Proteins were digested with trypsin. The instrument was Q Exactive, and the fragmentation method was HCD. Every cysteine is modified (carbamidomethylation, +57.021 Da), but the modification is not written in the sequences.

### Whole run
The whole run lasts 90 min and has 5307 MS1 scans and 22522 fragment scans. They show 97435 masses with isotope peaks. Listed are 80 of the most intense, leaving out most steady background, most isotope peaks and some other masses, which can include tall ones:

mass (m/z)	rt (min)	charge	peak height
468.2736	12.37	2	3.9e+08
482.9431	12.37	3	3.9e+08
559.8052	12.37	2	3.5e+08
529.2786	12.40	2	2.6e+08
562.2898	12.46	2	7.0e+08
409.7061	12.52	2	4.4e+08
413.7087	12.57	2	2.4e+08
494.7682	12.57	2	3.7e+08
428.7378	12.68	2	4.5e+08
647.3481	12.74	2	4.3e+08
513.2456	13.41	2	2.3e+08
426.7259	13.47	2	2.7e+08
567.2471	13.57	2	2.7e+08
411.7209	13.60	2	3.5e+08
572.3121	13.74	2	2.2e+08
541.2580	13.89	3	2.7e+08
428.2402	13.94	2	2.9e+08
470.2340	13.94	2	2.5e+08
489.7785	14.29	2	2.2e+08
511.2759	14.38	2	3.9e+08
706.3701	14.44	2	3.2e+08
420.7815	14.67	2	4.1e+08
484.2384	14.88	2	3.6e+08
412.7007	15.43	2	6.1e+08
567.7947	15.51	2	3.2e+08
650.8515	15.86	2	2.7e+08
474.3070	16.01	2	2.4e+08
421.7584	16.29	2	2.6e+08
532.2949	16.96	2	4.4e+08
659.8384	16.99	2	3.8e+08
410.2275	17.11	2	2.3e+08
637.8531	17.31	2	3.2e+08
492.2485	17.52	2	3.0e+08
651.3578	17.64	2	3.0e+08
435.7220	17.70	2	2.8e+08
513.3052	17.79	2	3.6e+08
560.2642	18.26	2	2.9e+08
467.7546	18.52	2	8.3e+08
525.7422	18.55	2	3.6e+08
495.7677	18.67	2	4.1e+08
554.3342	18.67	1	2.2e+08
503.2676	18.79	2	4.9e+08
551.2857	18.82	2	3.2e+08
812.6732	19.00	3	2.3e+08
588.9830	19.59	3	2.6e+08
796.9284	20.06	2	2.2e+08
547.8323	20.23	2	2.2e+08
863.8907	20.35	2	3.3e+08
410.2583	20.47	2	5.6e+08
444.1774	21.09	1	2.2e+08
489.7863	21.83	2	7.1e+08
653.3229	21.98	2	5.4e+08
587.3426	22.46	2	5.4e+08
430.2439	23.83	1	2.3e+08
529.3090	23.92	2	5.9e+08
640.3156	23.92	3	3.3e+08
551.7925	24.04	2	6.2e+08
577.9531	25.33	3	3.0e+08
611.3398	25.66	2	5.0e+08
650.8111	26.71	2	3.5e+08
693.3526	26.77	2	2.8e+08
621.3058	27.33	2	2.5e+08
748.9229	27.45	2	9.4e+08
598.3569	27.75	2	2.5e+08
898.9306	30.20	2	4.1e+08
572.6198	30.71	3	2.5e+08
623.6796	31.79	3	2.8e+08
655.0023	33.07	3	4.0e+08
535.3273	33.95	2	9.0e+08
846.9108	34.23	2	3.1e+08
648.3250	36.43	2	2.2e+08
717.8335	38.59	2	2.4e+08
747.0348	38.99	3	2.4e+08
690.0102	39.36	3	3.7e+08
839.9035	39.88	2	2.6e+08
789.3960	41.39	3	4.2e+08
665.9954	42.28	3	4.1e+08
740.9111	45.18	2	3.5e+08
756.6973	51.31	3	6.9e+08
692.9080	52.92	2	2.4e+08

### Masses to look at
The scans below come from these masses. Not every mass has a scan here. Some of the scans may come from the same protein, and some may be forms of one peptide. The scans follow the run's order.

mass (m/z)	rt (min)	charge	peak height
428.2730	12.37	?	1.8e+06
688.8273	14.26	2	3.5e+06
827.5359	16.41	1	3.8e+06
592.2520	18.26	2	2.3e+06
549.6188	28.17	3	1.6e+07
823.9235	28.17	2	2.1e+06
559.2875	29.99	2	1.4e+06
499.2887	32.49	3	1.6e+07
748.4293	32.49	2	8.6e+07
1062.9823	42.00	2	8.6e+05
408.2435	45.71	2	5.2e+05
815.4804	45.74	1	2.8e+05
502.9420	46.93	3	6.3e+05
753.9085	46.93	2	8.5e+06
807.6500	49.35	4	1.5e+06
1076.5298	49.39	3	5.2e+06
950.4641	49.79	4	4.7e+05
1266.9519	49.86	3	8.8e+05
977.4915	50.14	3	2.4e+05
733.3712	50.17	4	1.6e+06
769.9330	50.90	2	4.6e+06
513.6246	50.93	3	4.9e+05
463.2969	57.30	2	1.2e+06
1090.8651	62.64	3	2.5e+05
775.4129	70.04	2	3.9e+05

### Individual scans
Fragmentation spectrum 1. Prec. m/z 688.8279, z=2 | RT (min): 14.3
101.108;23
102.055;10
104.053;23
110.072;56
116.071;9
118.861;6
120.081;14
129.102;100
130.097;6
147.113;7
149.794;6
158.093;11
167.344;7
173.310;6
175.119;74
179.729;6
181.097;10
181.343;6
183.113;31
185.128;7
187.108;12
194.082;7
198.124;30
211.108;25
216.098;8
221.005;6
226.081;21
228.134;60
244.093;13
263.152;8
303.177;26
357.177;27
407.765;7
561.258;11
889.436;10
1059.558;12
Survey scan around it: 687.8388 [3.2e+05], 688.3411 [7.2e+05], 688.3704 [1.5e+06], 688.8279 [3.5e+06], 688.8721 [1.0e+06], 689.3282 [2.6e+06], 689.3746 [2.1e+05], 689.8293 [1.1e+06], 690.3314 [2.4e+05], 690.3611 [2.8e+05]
Fragment ions:
175.119	y(1) +R
303.177	y(2) +Q
561.258	y(4) +EE
889.436	y(8)
228.134	b(2) +LN
357.177	b(3) +E
158.093	y(1)-NH3
211.108	b(2)-NH3
102.055	immonium E
104.053	immonium M
Leading candidate: LNEMGATVEEQR (confidence 0.85)

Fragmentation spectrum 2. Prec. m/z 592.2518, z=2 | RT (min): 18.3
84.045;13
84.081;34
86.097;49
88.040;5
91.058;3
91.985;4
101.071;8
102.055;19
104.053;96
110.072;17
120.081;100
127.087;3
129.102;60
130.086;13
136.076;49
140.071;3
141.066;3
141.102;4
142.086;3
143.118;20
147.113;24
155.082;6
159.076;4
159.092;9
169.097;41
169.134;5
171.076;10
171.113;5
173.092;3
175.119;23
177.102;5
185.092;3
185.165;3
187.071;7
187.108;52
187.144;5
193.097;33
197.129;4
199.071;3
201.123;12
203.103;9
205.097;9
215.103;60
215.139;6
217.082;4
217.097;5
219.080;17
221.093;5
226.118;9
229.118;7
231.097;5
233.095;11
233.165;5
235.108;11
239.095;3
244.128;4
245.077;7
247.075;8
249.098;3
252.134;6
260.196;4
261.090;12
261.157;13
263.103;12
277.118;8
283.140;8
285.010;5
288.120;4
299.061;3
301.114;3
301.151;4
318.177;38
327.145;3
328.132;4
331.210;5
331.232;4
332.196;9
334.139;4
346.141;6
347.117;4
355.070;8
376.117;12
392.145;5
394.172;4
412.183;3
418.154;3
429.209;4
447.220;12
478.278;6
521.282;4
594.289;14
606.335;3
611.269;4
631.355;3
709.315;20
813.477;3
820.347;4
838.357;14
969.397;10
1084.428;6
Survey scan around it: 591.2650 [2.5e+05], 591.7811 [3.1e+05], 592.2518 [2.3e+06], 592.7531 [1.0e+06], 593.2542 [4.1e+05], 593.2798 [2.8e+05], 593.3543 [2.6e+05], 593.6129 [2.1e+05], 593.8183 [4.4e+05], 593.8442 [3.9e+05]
Fragment ions:
147.113	y(1) +K
261.157	y(2) +N
318.177	y(3) +G
447.220	y(4) +E
594.289	y(5) +F
709.315	y(6) +D
838.357	y(7) +E
969.397	y(8) +M
1084.428	y(9) +D
215.103	b(2) +VD
346.141	b(3) +M
129.102	y(1)-H2O
130.086	y(1)-NH3
244.128	y(2)-NH3
301.151	y(3)-NH3
429.209	y(4)-H2O
820.347	y(7)-H2O
328.132	b(3)-H2O
187.108	a(2)
301.114	int(EGN)
376.117	int(DME)
392.145	int(EDF)
84.045	immonium E-H2O
84.081	immonium K-NH3
88.040	immonium D
102.055	immonium E
104.053	immonium M
120.081	immonium F
Leading candidate: VDMEDFEGNK (confidence 0.99)
Probable co-eluting peptide: FGENEQFGVR [z=2] - y(1) 175.119, b(2) 205.097, y(3) 331.210, b(3) 334.139, y(4) 478.278, y(5) 606.335

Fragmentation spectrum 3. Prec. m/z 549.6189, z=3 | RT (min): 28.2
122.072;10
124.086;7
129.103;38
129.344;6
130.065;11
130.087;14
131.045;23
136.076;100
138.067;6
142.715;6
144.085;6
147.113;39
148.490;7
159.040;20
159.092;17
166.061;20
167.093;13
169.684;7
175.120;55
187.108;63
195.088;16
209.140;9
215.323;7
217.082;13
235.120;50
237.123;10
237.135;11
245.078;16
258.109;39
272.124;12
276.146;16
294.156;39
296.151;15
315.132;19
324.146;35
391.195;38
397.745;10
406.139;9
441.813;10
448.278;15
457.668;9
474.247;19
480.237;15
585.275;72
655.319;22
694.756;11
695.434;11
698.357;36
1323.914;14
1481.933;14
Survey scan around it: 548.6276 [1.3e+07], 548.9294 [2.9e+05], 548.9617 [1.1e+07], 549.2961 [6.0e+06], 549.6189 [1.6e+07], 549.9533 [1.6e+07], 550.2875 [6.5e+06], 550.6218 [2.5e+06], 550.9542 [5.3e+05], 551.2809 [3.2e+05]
Fragment ions:
175.120	y(1) +R
391.195	y(3) +SE
585.275	y(5) +GH
698.357	y(6) +L
159.040	b(1) +(+43.01)-D
258.109	b(2) +V
315.132	b(3) +G
131.045	a(1)
294.156	int(GVH)
480.237	int(GVHW)
159.092	immonium W
Leading candidate: (+43.01)-DVGVHWVILGHSER (confidence 0.90)

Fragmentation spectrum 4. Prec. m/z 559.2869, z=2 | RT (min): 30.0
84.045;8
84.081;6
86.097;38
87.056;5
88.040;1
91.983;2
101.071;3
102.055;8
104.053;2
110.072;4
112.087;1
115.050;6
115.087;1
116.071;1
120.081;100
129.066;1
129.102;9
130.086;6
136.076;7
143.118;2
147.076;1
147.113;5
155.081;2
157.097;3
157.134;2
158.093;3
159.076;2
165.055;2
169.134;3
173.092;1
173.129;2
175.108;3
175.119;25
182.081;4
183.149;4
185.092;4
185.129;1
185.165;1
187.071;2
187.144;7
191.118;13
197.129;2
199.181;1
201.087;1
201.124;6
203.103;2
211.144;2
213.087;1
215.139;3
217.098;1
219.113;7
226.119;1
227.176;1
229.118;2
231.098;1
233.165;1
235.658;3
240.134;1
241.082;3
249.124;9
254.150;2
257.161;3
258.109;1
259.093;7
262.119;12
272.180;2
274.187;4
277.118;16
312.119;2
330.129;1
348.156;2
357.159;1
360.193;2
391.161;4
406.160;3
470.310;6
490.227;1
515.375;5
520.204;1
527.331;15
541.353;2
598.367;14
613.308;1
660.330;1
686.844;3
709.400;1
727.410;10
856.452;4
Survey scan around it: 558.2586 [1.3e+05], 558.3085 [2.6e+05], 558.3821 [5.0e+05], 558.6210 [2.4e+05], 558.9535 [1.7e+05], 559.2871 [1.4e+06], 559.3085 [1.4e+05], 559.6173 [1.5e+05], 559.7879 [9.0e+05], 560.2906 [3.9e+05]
Fragment ions:
175.119	y(1) +R
274.187	y(2) +V
470.310	y(4) +PV
527.331	y(5) +G
598.367	y(6) +A
727.410	y(7) +E
856.452	y(8) +E
115.050	b(1) +(+43.01)-A
262.119	b(2) +F
391.161	b(3) +E
520.204	b(4) +E
158.093	y(1)-NH3
257.161	y(2)-NH3
709.400	y(7)-H2O
87.056	a(1)
101.071	int(AG-CO)
129.066	int(AG)
155.081	int(GP)
169.134	int(PV-CO)
173.092	int(EA-CO)
197.129	int(PV)
201.087	int(EA)
226.119	int(AGP)
231.098	int(EE-CO)
241.082	int(EE-H2O)
249.124	int(FE-CO)
254.150	int(GPV)
258.109	int(EAG)
259.093	int(EE)
277.118	int(FE)
312.119	int(EEA-H2O)
330.129	int(EEA)
406.160	int(FEE)
84.045	immonium E-H2O
102.055	immonium E
112.087	immonium R-NH3
120.081	immonium F
Leading candidate: (+43.01)-AFEEAGPVVR (confidence 0.90)

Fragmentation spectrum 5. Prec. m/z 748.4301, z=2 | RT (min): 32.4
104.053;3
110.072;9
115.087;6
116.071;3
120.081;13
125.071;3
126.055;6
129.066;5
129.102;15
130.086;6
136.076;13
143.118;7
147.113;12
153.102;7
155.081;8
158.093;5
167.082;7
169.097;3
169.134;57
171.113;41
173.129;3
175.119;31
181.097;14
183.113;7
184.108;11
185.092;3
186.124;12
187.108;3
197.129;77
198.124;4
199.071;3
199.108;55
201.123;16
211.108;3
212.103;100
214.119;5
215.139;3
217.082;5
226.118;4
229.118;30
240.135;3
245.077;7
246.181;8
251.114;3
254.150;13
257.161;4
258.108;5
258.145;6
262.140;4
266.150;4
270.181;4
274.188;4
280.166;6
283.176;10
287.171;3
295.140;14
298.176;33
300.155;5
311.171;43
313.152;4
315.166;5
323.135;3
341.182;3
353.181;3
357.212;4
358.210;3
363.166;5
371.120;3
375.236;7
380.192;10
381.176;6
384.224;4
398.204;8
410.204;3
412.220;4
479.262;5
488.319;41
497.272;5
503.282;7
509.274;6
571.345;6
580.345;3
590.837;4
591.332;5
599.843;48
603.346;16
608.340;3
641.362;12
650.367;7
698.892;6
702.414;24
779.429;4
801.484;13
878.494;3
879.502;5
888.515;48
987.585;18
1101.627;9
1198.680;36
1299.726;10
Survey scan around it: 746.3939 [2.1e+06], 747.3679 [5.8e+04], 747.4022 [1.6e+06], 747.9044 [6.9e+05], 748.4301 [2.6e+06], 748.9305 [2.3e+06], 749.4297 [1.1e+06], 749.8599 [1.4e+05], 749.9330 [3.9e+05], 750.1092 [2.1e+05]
Fragment ions:
175.119	y(1) +R
274.188	y(2) +V
375.236	y(3) +T
488.319	y(4) +L
603.346	y(5) +D
702.414	y(6) +V
801.484	y(7) +V
888.515	y(8) +S
987.585	y(9) +V
1101.627	y(10) +N
1198.680	y(11) +P
599.843	y(11)^2
1299.726	y(12) +T
650.367	y(12)^2
698.892	y(13)^2 +P
197.129	b(2) +VP
298.176	b(3) +T
509.274	b(5) +PN
608.340	b(6) +V
158.093	y(1)-NH3
257.161	y(2)-NH3
358.210	y(3)-NH3
590.837	y(11)-H2O^2
591.332	y(11)-NH3^2
641.362	y(12)-H2O^2
280.166	b(3)-H2O
169.134	a(2)
270.181	a(3)
580.345	a(6)
169.097	int(VS-H2O)
171.113	int(PT-CO)
173.129	int(TV-CO)
181.097	int(PT-H2O)
183.113	int(TV-H2O)
184.108	int(PN-CO)
186.124	int(NV-CO)
187.108	int(VS)
199.108	int(PT)
201.123	int(TV)
212.103	int(PN)
214.119	int(NV)
215.139	int(LT)
229.118	int(DL)
295.140	int(TPN-H2O)
311.171	int(PNV)
313.152	int(TPN)
398.204	int(PNVS)
410.204	int(PTPN)
412.220	int(TPNV)
497.272	int(PNVSV)
Leading candidate: VPTPNVSVVDLTVR (confidence 0.99)

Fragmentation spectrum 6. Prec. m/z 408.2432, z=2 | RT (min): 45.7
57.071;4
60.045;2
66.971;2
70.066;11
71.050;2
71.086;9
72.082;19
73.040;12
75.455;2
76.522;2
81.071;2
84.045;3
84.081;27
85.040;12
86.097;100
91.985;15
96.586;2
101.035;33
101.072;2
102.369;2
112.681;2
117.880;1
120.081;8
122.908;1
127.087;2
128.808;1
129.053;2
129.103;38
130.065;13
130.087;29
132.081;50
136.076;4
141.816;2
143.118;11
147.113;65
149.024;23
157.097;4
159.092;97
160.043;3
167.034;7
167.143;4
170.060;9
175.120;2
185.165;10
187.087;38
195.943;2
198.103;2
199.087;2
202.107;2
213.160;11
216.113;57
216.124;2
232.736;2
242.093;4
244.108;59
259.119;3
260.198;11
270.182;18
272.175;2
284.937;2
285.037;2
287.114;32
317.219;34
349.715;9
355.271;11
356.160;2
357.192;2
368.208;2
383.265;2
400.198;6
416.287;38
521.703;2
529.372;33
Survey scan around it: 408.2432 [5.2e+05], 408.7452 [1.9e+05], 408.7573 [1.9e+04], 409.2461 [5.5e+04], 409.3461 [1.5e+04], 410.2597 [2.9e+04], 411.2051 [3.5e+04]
Fragment ions:
147.113	y(1) +K
260.198	y(2) +I
317.219	y(3) +G
416.287	y(4) +V
529.372	y(5) +L
101.035	b(1) +(+43.01)-G
287.114	b(2) +W
400.198	b(3) +L
129.103	y(1)-H2O
130.087	y(1)-NH3
349.715	y(6)-NH3^2
73.040	a(1)
259.119	a(2)
157.097	int(VG)
185.165	int(LV-CO)
213.160	int(LV)
270.182	int(LVG)
383.265	int(LVGI)
72.082	immonium V
84.081	immonium K-NH3
86.097	immonium L/I
159.092	immonium W
Leading candidate: (+43.01)-GWLVGIK (confidence 0.90)

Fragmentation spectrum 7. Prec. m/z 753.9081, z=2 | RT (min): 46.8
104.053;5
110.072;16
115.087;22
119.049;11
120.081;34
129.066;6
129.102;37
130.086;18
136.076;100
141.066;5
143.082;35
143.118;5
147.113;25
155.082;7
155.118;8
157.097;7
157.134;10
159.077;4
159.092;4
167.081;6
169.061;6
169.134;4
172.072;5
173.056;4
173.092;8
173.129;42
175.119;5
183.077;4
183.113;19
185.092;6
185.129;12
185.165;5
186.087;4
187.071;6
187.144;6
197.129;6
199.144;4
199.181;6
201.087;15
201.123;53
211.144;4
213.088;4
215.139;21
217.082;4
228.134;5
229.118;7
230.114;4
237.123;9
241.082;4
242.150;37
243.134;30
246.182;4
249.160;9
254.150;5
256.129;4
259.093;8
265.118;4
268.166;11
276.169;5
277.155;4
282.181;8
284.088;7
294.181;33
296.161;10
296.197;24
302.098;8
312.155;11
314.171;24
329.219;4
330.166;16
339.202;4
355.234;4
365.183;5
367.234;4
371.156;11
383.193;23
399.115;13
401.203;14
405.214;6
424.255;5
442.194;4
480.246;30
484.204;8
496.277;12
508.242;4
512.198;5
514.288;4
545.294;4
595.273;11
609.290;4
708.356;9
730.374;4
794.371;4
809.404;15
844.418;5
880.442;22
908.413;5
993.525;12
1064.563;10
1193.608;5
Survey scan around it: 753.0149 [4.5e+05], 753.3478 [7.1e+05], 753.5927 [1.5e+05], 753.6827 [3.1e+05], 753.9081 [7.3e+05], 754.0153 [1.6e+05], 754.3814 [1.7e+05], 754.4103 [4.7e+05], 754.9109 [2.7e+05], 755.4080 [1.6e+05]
Fragment ions:
147.113	y(1) +K
294.181	y(2) +F
480.246	y(4) +GE
595.273	y(5) +D
708.356	y(6) +L
809.404	y(7) +T
880.442	y(8) +A
993.525	y(9) +L
1064.563	y(10) +A
1193.608	y(11) +E
201.123	b(2) +LS
514.288	b(5) +IEA
129.102	y(1)-H2O
130.086	y(1)-NH3
276.169	y(2)-H2O
277.155	y(2)-NH3
405.214	y(3)-H2O
183.113	b(2)-H2O
296.197	b(3)-H2O
496.277	b(5)-H2O
173.129	a(2)
284.088	int(DGE-H2O)
296.161	int(IEA-H2O)
302.098	int(DGE)
312.155	int(SIE-H2O)
314.171	int(IEA)
330.166	int(SIE)
401.203	int(SIEA)
120.081	immonium F
Leading candidate: LSIEALATLDGEFK (confidence 0.99)

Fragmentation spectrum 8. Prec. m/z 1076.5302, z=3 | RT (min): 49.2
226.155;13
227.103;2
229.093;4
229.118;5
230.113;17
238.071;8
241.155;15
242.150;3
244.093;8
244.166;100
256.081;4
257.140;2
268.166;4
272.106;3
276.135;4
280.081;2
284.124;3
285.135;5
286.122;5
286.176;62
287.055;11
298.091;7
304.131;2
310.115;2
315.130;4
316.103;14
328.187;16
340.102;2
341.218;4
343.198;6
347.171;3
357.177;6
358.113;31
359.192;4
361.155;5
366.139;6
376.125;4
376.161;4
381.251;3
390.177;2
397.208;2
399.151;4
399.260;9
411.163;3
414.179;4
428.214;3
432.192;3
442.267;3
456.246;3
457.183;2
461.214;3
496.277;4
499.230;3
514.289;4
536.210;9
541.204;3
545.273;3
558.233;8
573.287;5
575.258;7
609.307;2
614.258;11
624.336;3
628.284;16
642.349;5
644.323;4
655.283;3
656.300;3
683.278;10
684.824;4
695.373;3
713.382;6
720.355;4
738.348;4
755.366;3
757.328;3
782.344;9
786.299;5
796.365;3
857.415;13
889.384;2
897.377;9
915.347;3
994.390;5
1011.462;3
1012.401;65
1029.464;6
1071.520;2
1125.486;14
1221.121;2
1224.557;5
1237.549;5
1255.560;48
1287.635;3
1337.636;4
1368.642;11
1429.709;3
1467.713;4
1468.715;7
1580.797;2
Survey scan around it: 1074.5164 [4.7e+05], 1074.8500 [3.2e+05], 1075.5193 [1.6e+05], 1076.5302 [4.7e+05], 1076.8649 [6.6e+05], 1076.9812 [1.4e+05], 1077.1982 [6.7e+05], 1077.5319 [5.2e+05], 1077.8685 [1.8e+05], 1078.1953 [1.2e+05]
Fragment ions:
244.166	y(2) +PK
359.192	y(3) +D
573.287	y(5) +VD
720.355	y(6) +F
857.415	y(7) +H
1029.464	y(9) +GD
1255.560	y(11) +PE
628.284	y(11)^2
1368.642	y(12) +I
684.824	y(12)^2
1467.713	y(13) +V
1580.797	y(14) +L
286.176	b(3) +SVV
399.260	b(4) +L
514.289	b(5) +D
642.349	b(6) +Q
713.382	b(7) +A
1287.635	b(12)
226.155	y(2)-H2O
1011.462	y(9)-H2O
1237.549	y(11)-H2O
268.166	b(3)-H2O
381.251	b(4)-H2O
496.277	b(5)-H2O
624.336	b(6)-H2O
695.373	b(7)-H2O
1071.520	b(10)-NH3
227.103	int(PE)
229.093	int(NN)
229.118	int(LD)
230.113	int(TQ)
242.150	int(QL)
244.093	int(DQ)
257.140	int(HF-CO)
276.135	int(FQ)
284.124	int(PEG)
285.135	int(HF)
286.122	int(AMT-H2O)
304.131	int(AMT)
310.115	int(GDH)
315.130	int(DQA)
328.187	int(VLD)
341.218	int(QLV)
343.198	int(TQL)
347.171	int(FQA)
357.177	int(LDQ)
361.155	int(MTQ)
376.161	int(NNF)
390.177	int(NFQ)
397.208	int(IPEG)
399.151	int(PEGD)
428.214	int(LDQA)
432.192	int(QAMT)
442.267	int(TQLV)
456.246	int(VLDQ)
457.183	int(GDHF)
461.214	int(NFQA)
499.230	int(DHFV)
536.210	int(PEGDH)
683.278	int(PEGDHF)
Leading candidate: SVVLDQANNFQAMTQLVIPEGDHFVDDPK (confidence 0.99)

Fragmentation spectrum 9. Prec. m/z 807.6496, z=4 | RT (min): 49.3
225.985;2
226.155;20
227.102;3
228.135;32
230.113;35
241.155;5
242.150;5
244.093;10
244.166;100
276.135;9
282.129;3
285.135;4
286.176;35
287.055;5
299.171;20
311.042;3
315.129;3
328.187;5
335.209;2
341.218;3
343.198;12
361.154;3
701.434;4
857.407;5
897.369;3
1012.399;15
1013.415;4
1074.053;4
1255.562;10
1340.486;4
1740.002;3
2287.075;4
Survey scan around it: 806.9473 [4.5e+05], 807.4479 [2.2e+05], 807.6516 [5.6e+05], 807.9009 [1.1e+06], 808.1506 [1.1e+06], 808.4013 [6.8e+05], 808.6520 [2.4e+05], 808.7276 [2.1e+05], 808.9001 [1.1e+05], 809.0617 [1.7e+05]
The same neutral mass as scan 8, in a different charge state and at about the same time. Shared peaks include that scan's b(3), y(2), y(7) and y(11).
Fragment ions:
244.166	y(2) +PK
857.407	y(7)
1255.562	y(11)
2287.075	y(20)
286.176	b(3) +SVV
226.155	y(2)-H2O
227.102	int(PE)
230.113	int(TQ)
242.150	int(QL)
244.093	int(DQ)
276.135	int(FQ)
285.135	int(HF)
315.129	int(DQA)
328.187	int(VLD)
341.218	int(QLV)
343.198	int(TQL)
361.154	int(MTQ)
Leading candidate: SVVLDQANNFQAMTQLVIPEGDHFVDDPK (confidence 0.60)

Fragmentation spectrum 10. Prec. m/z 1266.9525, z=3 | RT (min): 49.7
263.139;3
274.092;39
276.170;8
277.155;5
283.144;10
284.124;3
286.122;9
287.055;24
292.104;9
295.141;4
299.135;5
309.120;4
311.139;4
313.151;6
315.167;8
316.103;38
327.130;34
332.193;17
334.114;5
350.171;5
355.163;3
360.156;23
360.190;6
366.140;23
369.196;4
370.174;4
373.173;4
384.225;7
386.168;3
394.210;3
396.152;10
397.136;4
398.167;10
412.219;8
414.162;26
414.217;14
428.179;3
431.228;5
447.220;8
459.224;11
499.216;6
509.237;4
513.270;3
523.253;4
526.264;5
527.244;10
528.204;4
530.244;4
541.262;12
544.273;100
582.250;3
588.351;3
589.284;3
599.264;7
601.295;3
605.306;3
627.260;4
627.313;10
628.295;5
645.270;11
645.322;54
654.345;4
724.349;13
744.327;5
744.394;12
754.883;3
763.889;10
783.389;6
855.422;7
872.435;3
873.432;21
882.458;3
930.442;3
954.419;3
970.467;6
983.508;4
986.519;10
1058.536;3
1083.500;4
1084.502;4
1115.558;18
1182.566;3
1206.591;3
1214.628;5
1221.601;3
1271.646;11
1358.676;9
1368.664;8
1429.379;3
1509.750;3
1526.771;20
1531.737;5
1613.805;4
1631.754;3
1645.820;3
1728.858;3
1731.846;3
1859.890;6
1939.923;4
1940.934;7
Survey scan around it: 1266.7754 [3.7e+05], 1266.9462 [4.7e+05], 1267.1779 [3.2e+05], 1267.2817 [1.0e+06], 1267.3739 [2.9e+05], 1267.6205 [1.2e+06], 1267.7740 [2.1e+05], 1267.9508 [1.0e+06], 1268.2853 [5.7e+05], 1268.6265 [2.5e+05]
Fragment ions:
332.193	y(3) +NAK
447.220	y(4) +D
544.273	y(5) +P
645.322	y(6) +T
744.394	y(7) +V
873.432	y(8) +E
986.519	y(9) +I
1115.558	y(10) +E
1214.628	y(11) +V
1271.646	y(12) +G
1358.676	y(13) +S
1526.771	y(15) +PA
763.889	y(15)^2
1613.805	y(16) +S
1939.923	y(19) +PDN
970.467	y(19)^2
311.139	b(2) +YF
724.349	b(6)
1083.500	b(9) +PFD
1182.566	b(10) +V
1368.664	b(12) +SV
1531.737	b(13) +Y
1859.890	b(16) +ITN
315.167	y(3)-NH3
526.264	y(5)-H2O
527.244	y(5)-NH3
627.313	y(6)-H2O
628.295	y(6)-NH3
855.422	y(8)-H2O
1509.750	y(15)-NH3
754.883	y(15)-H2O^2
283.144	a(2)
263.139	int(VY)
276.170	int(FK)
277.155	int(YI)
286.122	int(PGM)
295.141	int(TNP-H2O)
299.135	int(NSP)
313.151	int(TNP)
327.130	int(NPD)
350.171	int(SVY)
360.156	int(PFD)
370.174	int(NSPA)
373.173	int(SGVE)
398.167	int(PDNA)
412.219	int(PASGV)
414.162	int(PDNS)
414.217	int(KPGM)
428.179	int(TNPD)
459.224	int(PFDV)
530.244	int(PGMPF)
541.262	int(PASGVE)
582.250	int(PDNSPA)
645.270	int(PGMPFD)
1084.502	b(9) isotope
1940.934	y(19) isotope
Leading candidate: YFKPGMPFDVSVYITNPDNSPASGVEIEVTPDNAK (confidence 0.99)

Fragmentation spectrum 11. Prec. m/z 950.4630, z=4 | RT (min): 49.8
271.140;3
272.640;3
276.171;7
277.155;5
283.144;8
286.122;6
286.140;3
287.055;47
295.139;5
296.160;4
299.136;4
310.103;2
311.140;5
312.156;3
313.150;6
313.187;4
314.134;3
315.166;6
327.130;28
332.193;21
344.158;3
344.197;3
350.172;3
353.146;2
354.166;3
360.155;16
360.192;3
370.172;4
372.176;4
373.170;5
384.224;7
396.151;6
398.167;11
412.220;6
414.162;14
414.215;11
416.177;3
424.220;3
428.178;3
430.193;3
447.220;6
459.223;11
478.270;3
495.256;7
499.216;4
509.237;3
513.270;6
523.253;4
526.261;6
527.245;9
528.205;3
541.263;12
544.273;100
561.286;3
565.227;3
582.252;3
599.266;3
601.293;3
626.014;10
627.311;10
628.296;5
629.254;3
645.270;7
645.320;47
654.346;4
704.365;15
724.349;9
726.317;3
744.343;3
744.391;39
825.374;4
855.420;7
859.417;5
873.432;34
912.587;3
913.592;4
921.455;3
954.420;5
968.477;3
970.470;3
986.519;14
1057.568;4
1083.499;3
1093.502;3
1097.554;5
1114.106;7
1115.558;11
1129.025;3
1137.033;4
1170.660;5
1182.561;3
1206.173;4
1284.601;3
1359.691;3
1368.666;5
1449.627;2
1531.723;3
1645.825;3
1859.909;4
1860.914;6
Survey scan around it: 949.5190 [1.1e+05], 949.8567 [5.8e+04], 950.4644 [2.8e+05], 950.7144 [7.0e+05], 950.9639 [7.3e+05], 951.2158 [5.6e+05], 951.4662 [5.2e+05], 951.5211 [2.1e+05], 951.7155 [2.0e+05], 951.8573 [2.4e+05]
The same neutral mass as scan 10, in a different charge state and at about the same time. Shared peaks include scan 10's y(4), y(5), y(6), y(7), y(8), y(9), y(10) and y(19)^2.
Fragment ions:
332.193	y(3) +NAK
447.220	y(4) +D
544.273	y(5) +P
272.640	y(5)^2
645.320	y(6) +T
744.391	y(7) +V
873.432	y(8) +E
986.519	y(9) +I
1115.558	y(10) +E
970.470	y(19)^2
311.140	b(2) +YF
724.349	b(6)
968.477	b(8) +PF
1083.499	b(9) +D
1182.561	b(10) +V
1368.666	b(12) +SV
1531.723	b(13) +Y
1859.909	b(16) +ITN
1137.033	b(20)^2
315.166	y(3)-NH3
430.193	y(4)-NH3
526.261	y(5)-H2O
527.245	y(5)-NH3
627.311	y(6)-H2O
628.296	y(6)-NH3
855.420	y(8)-H2O
1097.554	y(10)-H2O
354.166	b(6)-NH3^2
921.455	b(16)-H2O^2
1284.601	b(24)-NH3^2
283.144	a(2)
276.171	int(FK)
277.155	int(YI)
286.122	int(PGM)
286.140	int(GVE)
295.139	int(TNP-H2O)
299.136	int(NSP)
313.150	int(TNP)
314.134	int(TPD)
327.130	int(NPD)
350.172	int(SVY)
360.155	int(PFD)
370.172	int(NSPA)
372.176	int(EIE)
373.170	int(SGVE)
398.167	int(PDNA)
412.220	int(PASGV)
414.162	int(PDNS)
414.215	int(KPGM)
428.178	int(TNPD)
459.223	int(PFDV)
541.263	int(PASGVE)
582.252	int(PDNSPA)
645.270	int(PGMPFD)
1860.914	b(16) isotope
Leading candidate: YFKPGMPFDVSVYITNPDNSPASGVEIEVTPDNAK (confidence 0.99)

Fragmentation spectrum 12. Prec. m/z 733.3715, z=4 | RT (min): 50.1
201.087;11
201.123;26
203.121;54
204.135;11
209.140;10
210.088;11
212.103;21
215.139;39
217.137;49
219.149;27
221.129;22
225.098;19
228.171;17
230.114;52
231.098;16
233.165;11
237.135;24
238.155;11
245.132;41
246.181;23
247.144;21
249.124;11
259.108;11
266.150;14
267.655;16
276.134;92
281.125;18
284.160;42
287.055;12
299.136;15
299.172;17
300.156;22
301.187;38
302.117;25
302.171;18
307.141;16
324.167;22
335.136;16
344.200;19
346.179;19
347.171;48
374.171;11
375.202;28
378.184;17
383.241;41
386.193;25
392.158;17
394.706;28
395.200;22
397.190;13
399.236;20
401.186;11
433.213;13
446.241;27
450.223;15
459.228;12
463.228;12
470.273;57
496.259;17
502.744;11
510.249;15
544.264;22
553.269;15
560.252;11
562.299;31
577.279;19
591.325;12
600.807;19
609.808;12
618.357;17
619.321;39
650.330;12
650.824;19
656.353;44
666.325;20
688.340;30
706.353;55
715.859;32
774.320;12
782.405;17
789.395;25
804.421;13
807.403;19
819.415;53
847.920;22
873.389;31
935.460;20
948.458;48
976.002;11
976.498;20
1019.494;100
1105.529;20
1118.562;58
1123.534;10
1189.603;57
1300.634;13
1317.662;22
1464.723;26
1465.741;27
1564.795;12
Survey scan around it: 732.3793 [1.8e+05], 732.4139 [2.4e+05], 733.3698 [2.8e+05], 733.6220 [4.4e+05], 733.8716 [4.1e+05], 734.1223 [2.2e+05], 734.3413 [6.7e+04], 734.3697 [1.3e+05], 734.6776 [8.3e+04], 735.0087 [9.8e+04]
Fragment ions:
246.181	y(2) +VK
383.241	y(3) +H
470.273	y(4) +S
656.353	y(5) +W
819.415	y(6) +Y
948.458	y(7) +E
1019.494	y(8) +A
510.249	y(8)^2
1118.562	y(9) +V
1189.603	y(10) +A
1317.662	y(11) +Q
1464.723	y(12) +F
782.405	y(13)^2 +V
847.920	y(14)^2 +M
228.171	b(2) +KV
399.236	b(5) +GGG
562.299	b(6) +Y
619.321	b(7) +G
706.353	b(8) +S
807.403	b(9) +T
935.460	b(10) +Q
1123.534	b(12) +ST
1300.634	y(11)-NH3
650.330	y(11)-H2O^2
650.824	y(11)-NH3^2
688.340	b(8)-H2O
789.395	b(9)-H2O
395.200	b(9)-H2O^2
459.228	b(10)-H2O^2
502.744	b(11)-H2O^2
1105.529	b(12)-H2O
553.269	b(12)-H2O^2
609.808	b(13)-H2O^2
591.325	a(7)
284.160	int(STI-H2O)
299.172	int(QAV)
300.156	int(VAE)
302.171	int(STI)
324.167	int(SHV)
335.136	int(GGGY)
344.200	int(IMV)
346.179	int(TIM)
347.171	int(FQA)
375.202	int(VFQ)
378.184	int(MVF)
433.213	int(STIM)
446.241	int(VFQA)
Leading candidate: KVGGGYGSTQSTIMVFQAVAEYWSHVK (confidence 0.99)

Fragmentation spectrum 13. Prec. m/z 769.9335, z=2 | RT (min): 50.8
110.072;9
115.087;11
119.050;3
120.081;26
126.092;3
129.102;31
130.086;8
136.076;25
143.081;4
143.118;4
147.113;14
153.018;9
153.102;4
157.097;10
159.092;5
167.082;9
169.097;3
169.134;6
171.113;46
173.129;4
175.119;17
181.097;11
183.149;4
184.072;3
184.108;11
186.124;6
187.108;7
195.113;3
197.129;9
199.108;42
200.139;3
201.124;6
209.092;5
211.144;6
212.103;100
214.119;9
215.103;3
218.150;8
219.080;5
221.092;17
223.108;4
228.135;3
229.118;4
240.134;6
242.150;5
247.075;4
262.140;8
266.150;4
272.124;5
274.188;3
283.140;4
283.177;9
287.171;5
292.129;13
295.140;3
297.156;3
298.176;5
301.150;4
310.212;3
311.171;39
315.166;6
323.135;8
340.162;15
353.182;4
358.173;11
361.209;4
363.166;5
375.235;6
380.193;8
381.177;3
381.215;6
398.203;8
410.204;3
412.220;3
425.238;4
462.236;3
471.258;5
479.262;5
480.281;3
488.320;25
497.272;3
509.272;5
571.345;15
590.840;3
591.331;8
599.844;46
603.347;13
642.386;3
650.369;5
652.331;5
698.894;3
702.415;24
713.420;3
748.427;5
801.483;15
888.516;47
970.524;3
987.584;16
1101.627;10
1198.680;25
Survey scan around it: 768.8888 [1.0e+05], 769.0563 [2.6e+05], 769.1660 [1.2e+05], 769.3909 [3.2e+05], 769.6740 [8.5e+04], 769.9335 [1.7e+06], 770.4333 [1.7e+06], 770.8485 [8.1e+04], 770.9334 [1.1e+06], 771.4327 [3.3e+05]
Against scan 5, the neutral mass is about 43.01 Da heavier. The peaks in common include that scan's y(7), y(8), y(9), y(10), y(11), y(11)^2, y(12)^2 and y(13)^2. Shifted by that mass: that scan's b(2) to 240.134.
Fragment ions:
175.119	y(1) +R
274.188	y(2) +V
375.235	y(3) +T
488.320	y(4) +L
603.347	y(5) +D
702.415	y(6) +V
801.483	y(7) +V
888.516	y(8) +S
987.584	y(9) +V
1101.627	y(10) +N
1198.680	y(11) +P
599.844	y(11)^2
650.369	y(12)^2 +T
698.894	y(13)^2 +P
143.081	b(1) +(+43.01)-V
240.134	b(2) +P
590.840	y(11)-H2O^2
591.331	y(11)-NH3^2
115.087	a(1)
283.140	int(NVS-H2O)
301.150	int(NVS)
311.171	int(PNV)
398.203	int(PNVS)
410.204	int(PTPN)
412.220	int(TPNV)
497.272	int(PNVSV)
509.272	int(PTPNV)
Leading candidate: (+43.01)-VPTPNVSVVDLTVR (confidence 0.90)

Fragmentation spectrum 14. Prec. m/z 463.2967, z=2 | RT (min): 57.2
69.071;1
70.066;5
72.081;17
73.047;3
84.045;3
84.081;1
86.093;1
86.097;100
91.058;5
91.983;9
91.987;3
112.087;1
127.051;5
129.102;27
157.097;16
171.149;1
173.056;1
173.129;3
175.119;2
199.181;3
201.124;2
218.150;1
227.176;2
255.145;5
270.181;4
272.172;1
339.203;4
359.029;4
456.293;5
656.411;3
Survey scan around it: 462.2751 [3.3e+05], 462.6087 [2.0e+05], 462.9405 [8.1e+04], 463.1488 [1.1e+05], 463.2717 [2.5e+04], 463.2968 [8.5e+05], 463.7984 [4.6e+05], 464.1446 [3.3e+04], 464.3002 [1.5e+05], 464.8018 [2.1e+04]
Fragment ions:
175.119	y(1) +R
272.172	y(2) +P
456.293	y(4) +AL
656.411	y(6) +LS
270.181	b(3) +VLG
255.145	y(2)-NH3
173.129	int(LS-CO)
201.124	int(LS)
70.066	immonium P
72.081	immonium V
86.097	immonium L/I
112.087	immonium R-NH3
Leading candidate: VLGLSALPR (confidence 0.95)

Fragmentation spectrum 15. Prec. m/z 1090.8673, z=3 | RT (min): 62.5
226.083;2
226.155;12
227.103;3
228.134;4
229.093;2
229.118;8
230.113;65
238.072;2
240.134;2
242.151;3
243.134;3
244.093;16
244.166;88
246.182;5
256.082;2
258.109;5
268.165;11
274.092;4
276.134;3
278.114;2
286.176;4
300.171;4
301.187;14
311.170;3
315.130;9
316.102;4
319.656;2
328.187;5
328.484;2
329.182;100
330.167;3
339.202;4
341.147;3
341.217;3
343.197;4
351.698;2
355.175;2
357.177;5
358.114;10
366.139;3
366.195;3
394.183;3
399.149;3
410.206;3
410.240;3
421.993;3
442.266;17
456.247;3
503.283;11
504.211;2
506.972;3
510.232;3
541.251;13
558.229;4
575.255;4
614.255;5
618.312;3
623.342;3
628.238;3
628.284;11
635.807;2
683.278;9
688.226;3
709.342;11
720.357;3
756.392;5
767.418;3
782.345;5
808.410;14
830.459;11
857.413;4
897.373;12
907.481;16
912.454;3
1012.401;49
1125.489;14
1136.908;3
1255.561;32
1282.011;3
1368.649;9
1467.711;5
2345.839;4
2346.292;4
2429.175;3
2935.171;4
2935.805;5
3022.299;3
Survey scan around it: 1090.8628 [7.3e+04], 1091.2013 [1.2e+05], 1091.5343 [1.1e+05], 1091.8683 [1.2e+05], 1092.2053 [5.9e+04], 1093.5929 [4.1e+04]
Fragment ions:
244.166	y(2) +PK
720.357	y(6)
857.413	y(7) +H
1255.561	y(11)
628.284	y(11)^2
1368.649	y(12) +I
1467.711	y(13) +V
230.113	b(2) +(+43.01)-SV
329.182	b(3) +V
442.266	b(4) +L
756.392	b(7) +DQA
226.155	y(2)-H2O
311.170	b(3)-H2O
301.187	a(3)
227.103	int(PE)
229.093	int(NN)
229.118	int(LD)
242.151	int(QL)
244.093	int(DQ)
276.134	int(FQ)
315.130	int(DQA)
328.187	int(VLD)
341.217	int(QLV)
343.197	int(TQL)
357.177	int(LDQ)
399.149	int(PEGD)
456.247	int(VLDQ)
683.278	int(PEGDHF)
Leading candidate: (+43.01)-SVVLDQANNFQAMTQLVIPEGDHFVDDPK (confidence 0.40)

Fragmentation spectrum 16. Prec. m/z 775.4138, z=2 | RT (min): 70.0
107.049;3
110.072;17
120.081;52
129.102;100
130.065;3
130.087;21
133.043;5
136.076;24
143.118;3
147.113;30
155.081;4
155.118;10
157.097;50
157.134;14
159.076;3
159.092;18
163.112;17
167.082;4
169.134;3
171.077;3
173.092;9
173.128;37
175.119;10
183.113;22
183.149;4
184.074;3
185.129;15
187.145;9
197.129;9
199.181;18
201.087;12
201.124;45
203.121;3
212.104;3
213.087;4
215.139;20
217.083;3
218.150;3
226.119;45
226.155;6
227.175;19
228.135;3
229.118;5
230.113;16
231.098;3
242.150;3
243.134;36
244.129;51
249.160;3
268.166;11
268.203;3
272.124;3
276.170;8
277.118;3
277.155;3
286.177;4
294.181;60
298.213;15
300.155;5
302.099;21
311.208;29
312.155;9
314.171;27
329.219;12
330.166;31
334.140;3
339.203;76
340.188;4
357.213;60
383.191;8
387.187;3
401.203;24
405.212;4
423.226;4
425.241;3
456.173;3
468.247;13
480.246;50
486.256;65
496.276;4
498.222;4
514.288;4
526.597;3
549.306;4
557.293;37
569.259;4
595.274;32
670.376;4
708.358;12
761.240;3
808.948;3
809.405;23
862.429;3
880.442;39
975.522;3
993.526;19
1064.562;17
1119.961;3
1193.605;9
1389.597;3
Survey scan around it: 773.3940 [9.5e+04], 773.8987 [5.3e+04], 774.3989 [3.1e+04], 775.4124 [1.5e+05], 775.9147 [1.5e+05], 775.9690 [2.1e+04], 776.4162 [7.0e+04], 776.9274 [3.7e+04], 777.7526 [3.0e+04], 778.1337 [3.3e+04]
Relative to scan 7, this peptide measures about 43.01 Da heavier. The peaks in common include that scan's y(4), y(5), y(6), y(7), y(8), y(9), y(10) and y(11). Shifted by that mass: that scan's b(2) to 244.129, b(5) to 557.293.
Fragment ions:
147.113	y(1) +K
294.181	y(2) +F
423.226	y(3) +E
480.246	y(4) +G
595.274	y(5) +D
708.358	y(6) +L
809.405	y(7) +T
880.442	y(8) +A
993.526	y(9) +L
1064.562	y(10) +A
1193.605	y(11) +E
157.097	b(1) +(+43.01)-L
244.129	b(2) +S
357.213	b(3) +I
486.256	b(4) +E
557.293	b(5) +A
670.376	b(6) +L
130.087	y(1)-NH3
276.170	y(2)-H2O
277.155	y(2)-NH3
405.212	y(3)-H2O
862.429	y(8)-H2O
975.522	y(9)-H2O
226.119	b(2)-H2O
339.203	b(3)-H2O
468.247	b(4)-H2O
129.102	a(1)
329.219	a(3)
155.081	int(AT-H2O)
157.134	int(AL-CO)
173.092	int(AT)
173.128	int(SI-CO)
183.113	int(SI-H2O)
185.129	int(AL)
187.145	int(TL-CO)
197.129	int(TL-H2O)
201.087	int(EA)
201.124	int(SI)
215.139	int(TL)
229.118	int(LD)
243.134	int(IE)
268.166	int(LAT-H2O)
277.118	int(EF)
286.177	int(LAT)
302.099	int(DGE)
312.155	int(SIE-H2O)
314.171	int(IEA)
330.166	int(SIE)
334.140	int(GEF)
387.187	int(TLDG)
401.203	int(SIEA)
120.081	immonium F
Leading candidate: (+43.01)-LSIEALATLDGEFK (confidence 0.90)

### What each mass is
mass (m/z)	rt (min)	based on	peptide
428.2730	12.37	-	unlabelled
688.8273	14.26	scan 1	LNEMGATVEEQR
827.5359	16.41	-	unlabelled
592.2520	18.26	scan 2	VDMEDFEGNK
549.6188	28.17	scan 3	(+43.01)-DVGVHWVILGHSER
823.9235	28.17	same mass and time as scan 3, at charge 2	(+43.01)-DVGVHWVILGHSER
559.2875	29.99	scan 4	(+43.01)-AFEEAGPVVR
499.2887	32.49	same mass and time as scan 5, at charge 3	VPTPNVSVVDLTVR
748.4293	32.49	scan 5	VPTPNVSVVDLTVR
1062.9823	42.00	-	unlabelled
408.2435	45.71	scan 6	(+43.01)-GWLVGIK
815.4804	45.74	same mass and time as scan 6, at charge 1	(+43.01)-GWLVGIK
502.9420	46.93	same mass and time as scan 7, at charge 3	LSIEALATLDGEFK
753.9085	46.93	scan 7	LSIEALATLDGEFK
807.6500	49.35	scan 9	SVVLDQANNFQAMTQLVIPEGDHFVDDPK (uncertain)
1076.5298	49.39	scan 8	SVVLDQANNFQAMTQLVIPEGDHFVDDPK
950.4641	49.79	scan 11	YFKPGMPFDVSVYITNPDNSPASGVEIEVTPDNAK
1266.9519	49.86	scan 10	YFKPGMPFDVSVYITNPDNSPASGVEIEVTPDNAK
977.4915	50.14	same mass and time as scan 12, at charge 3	KVGGGYGSTQSTIMVFQAVAEYWSHVK
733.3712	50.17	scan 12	KVGGGYGSTQSTIMVFQAVAEYWSHVK
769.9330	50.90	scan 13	(+43.01)-VPTPNVSVVDLTVR
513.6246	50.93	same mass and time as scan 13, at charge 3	(+43.01)-VPTPNVSVVDLTVR
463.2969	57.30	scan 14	VLGLSALPR
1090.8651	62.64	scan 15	(+43.01)-SVVLDQANNFQAMTQLVIPEGDHFVDDPK (only a guess)
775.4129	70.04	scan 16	(+43.01)-LSIEALATLDGEFK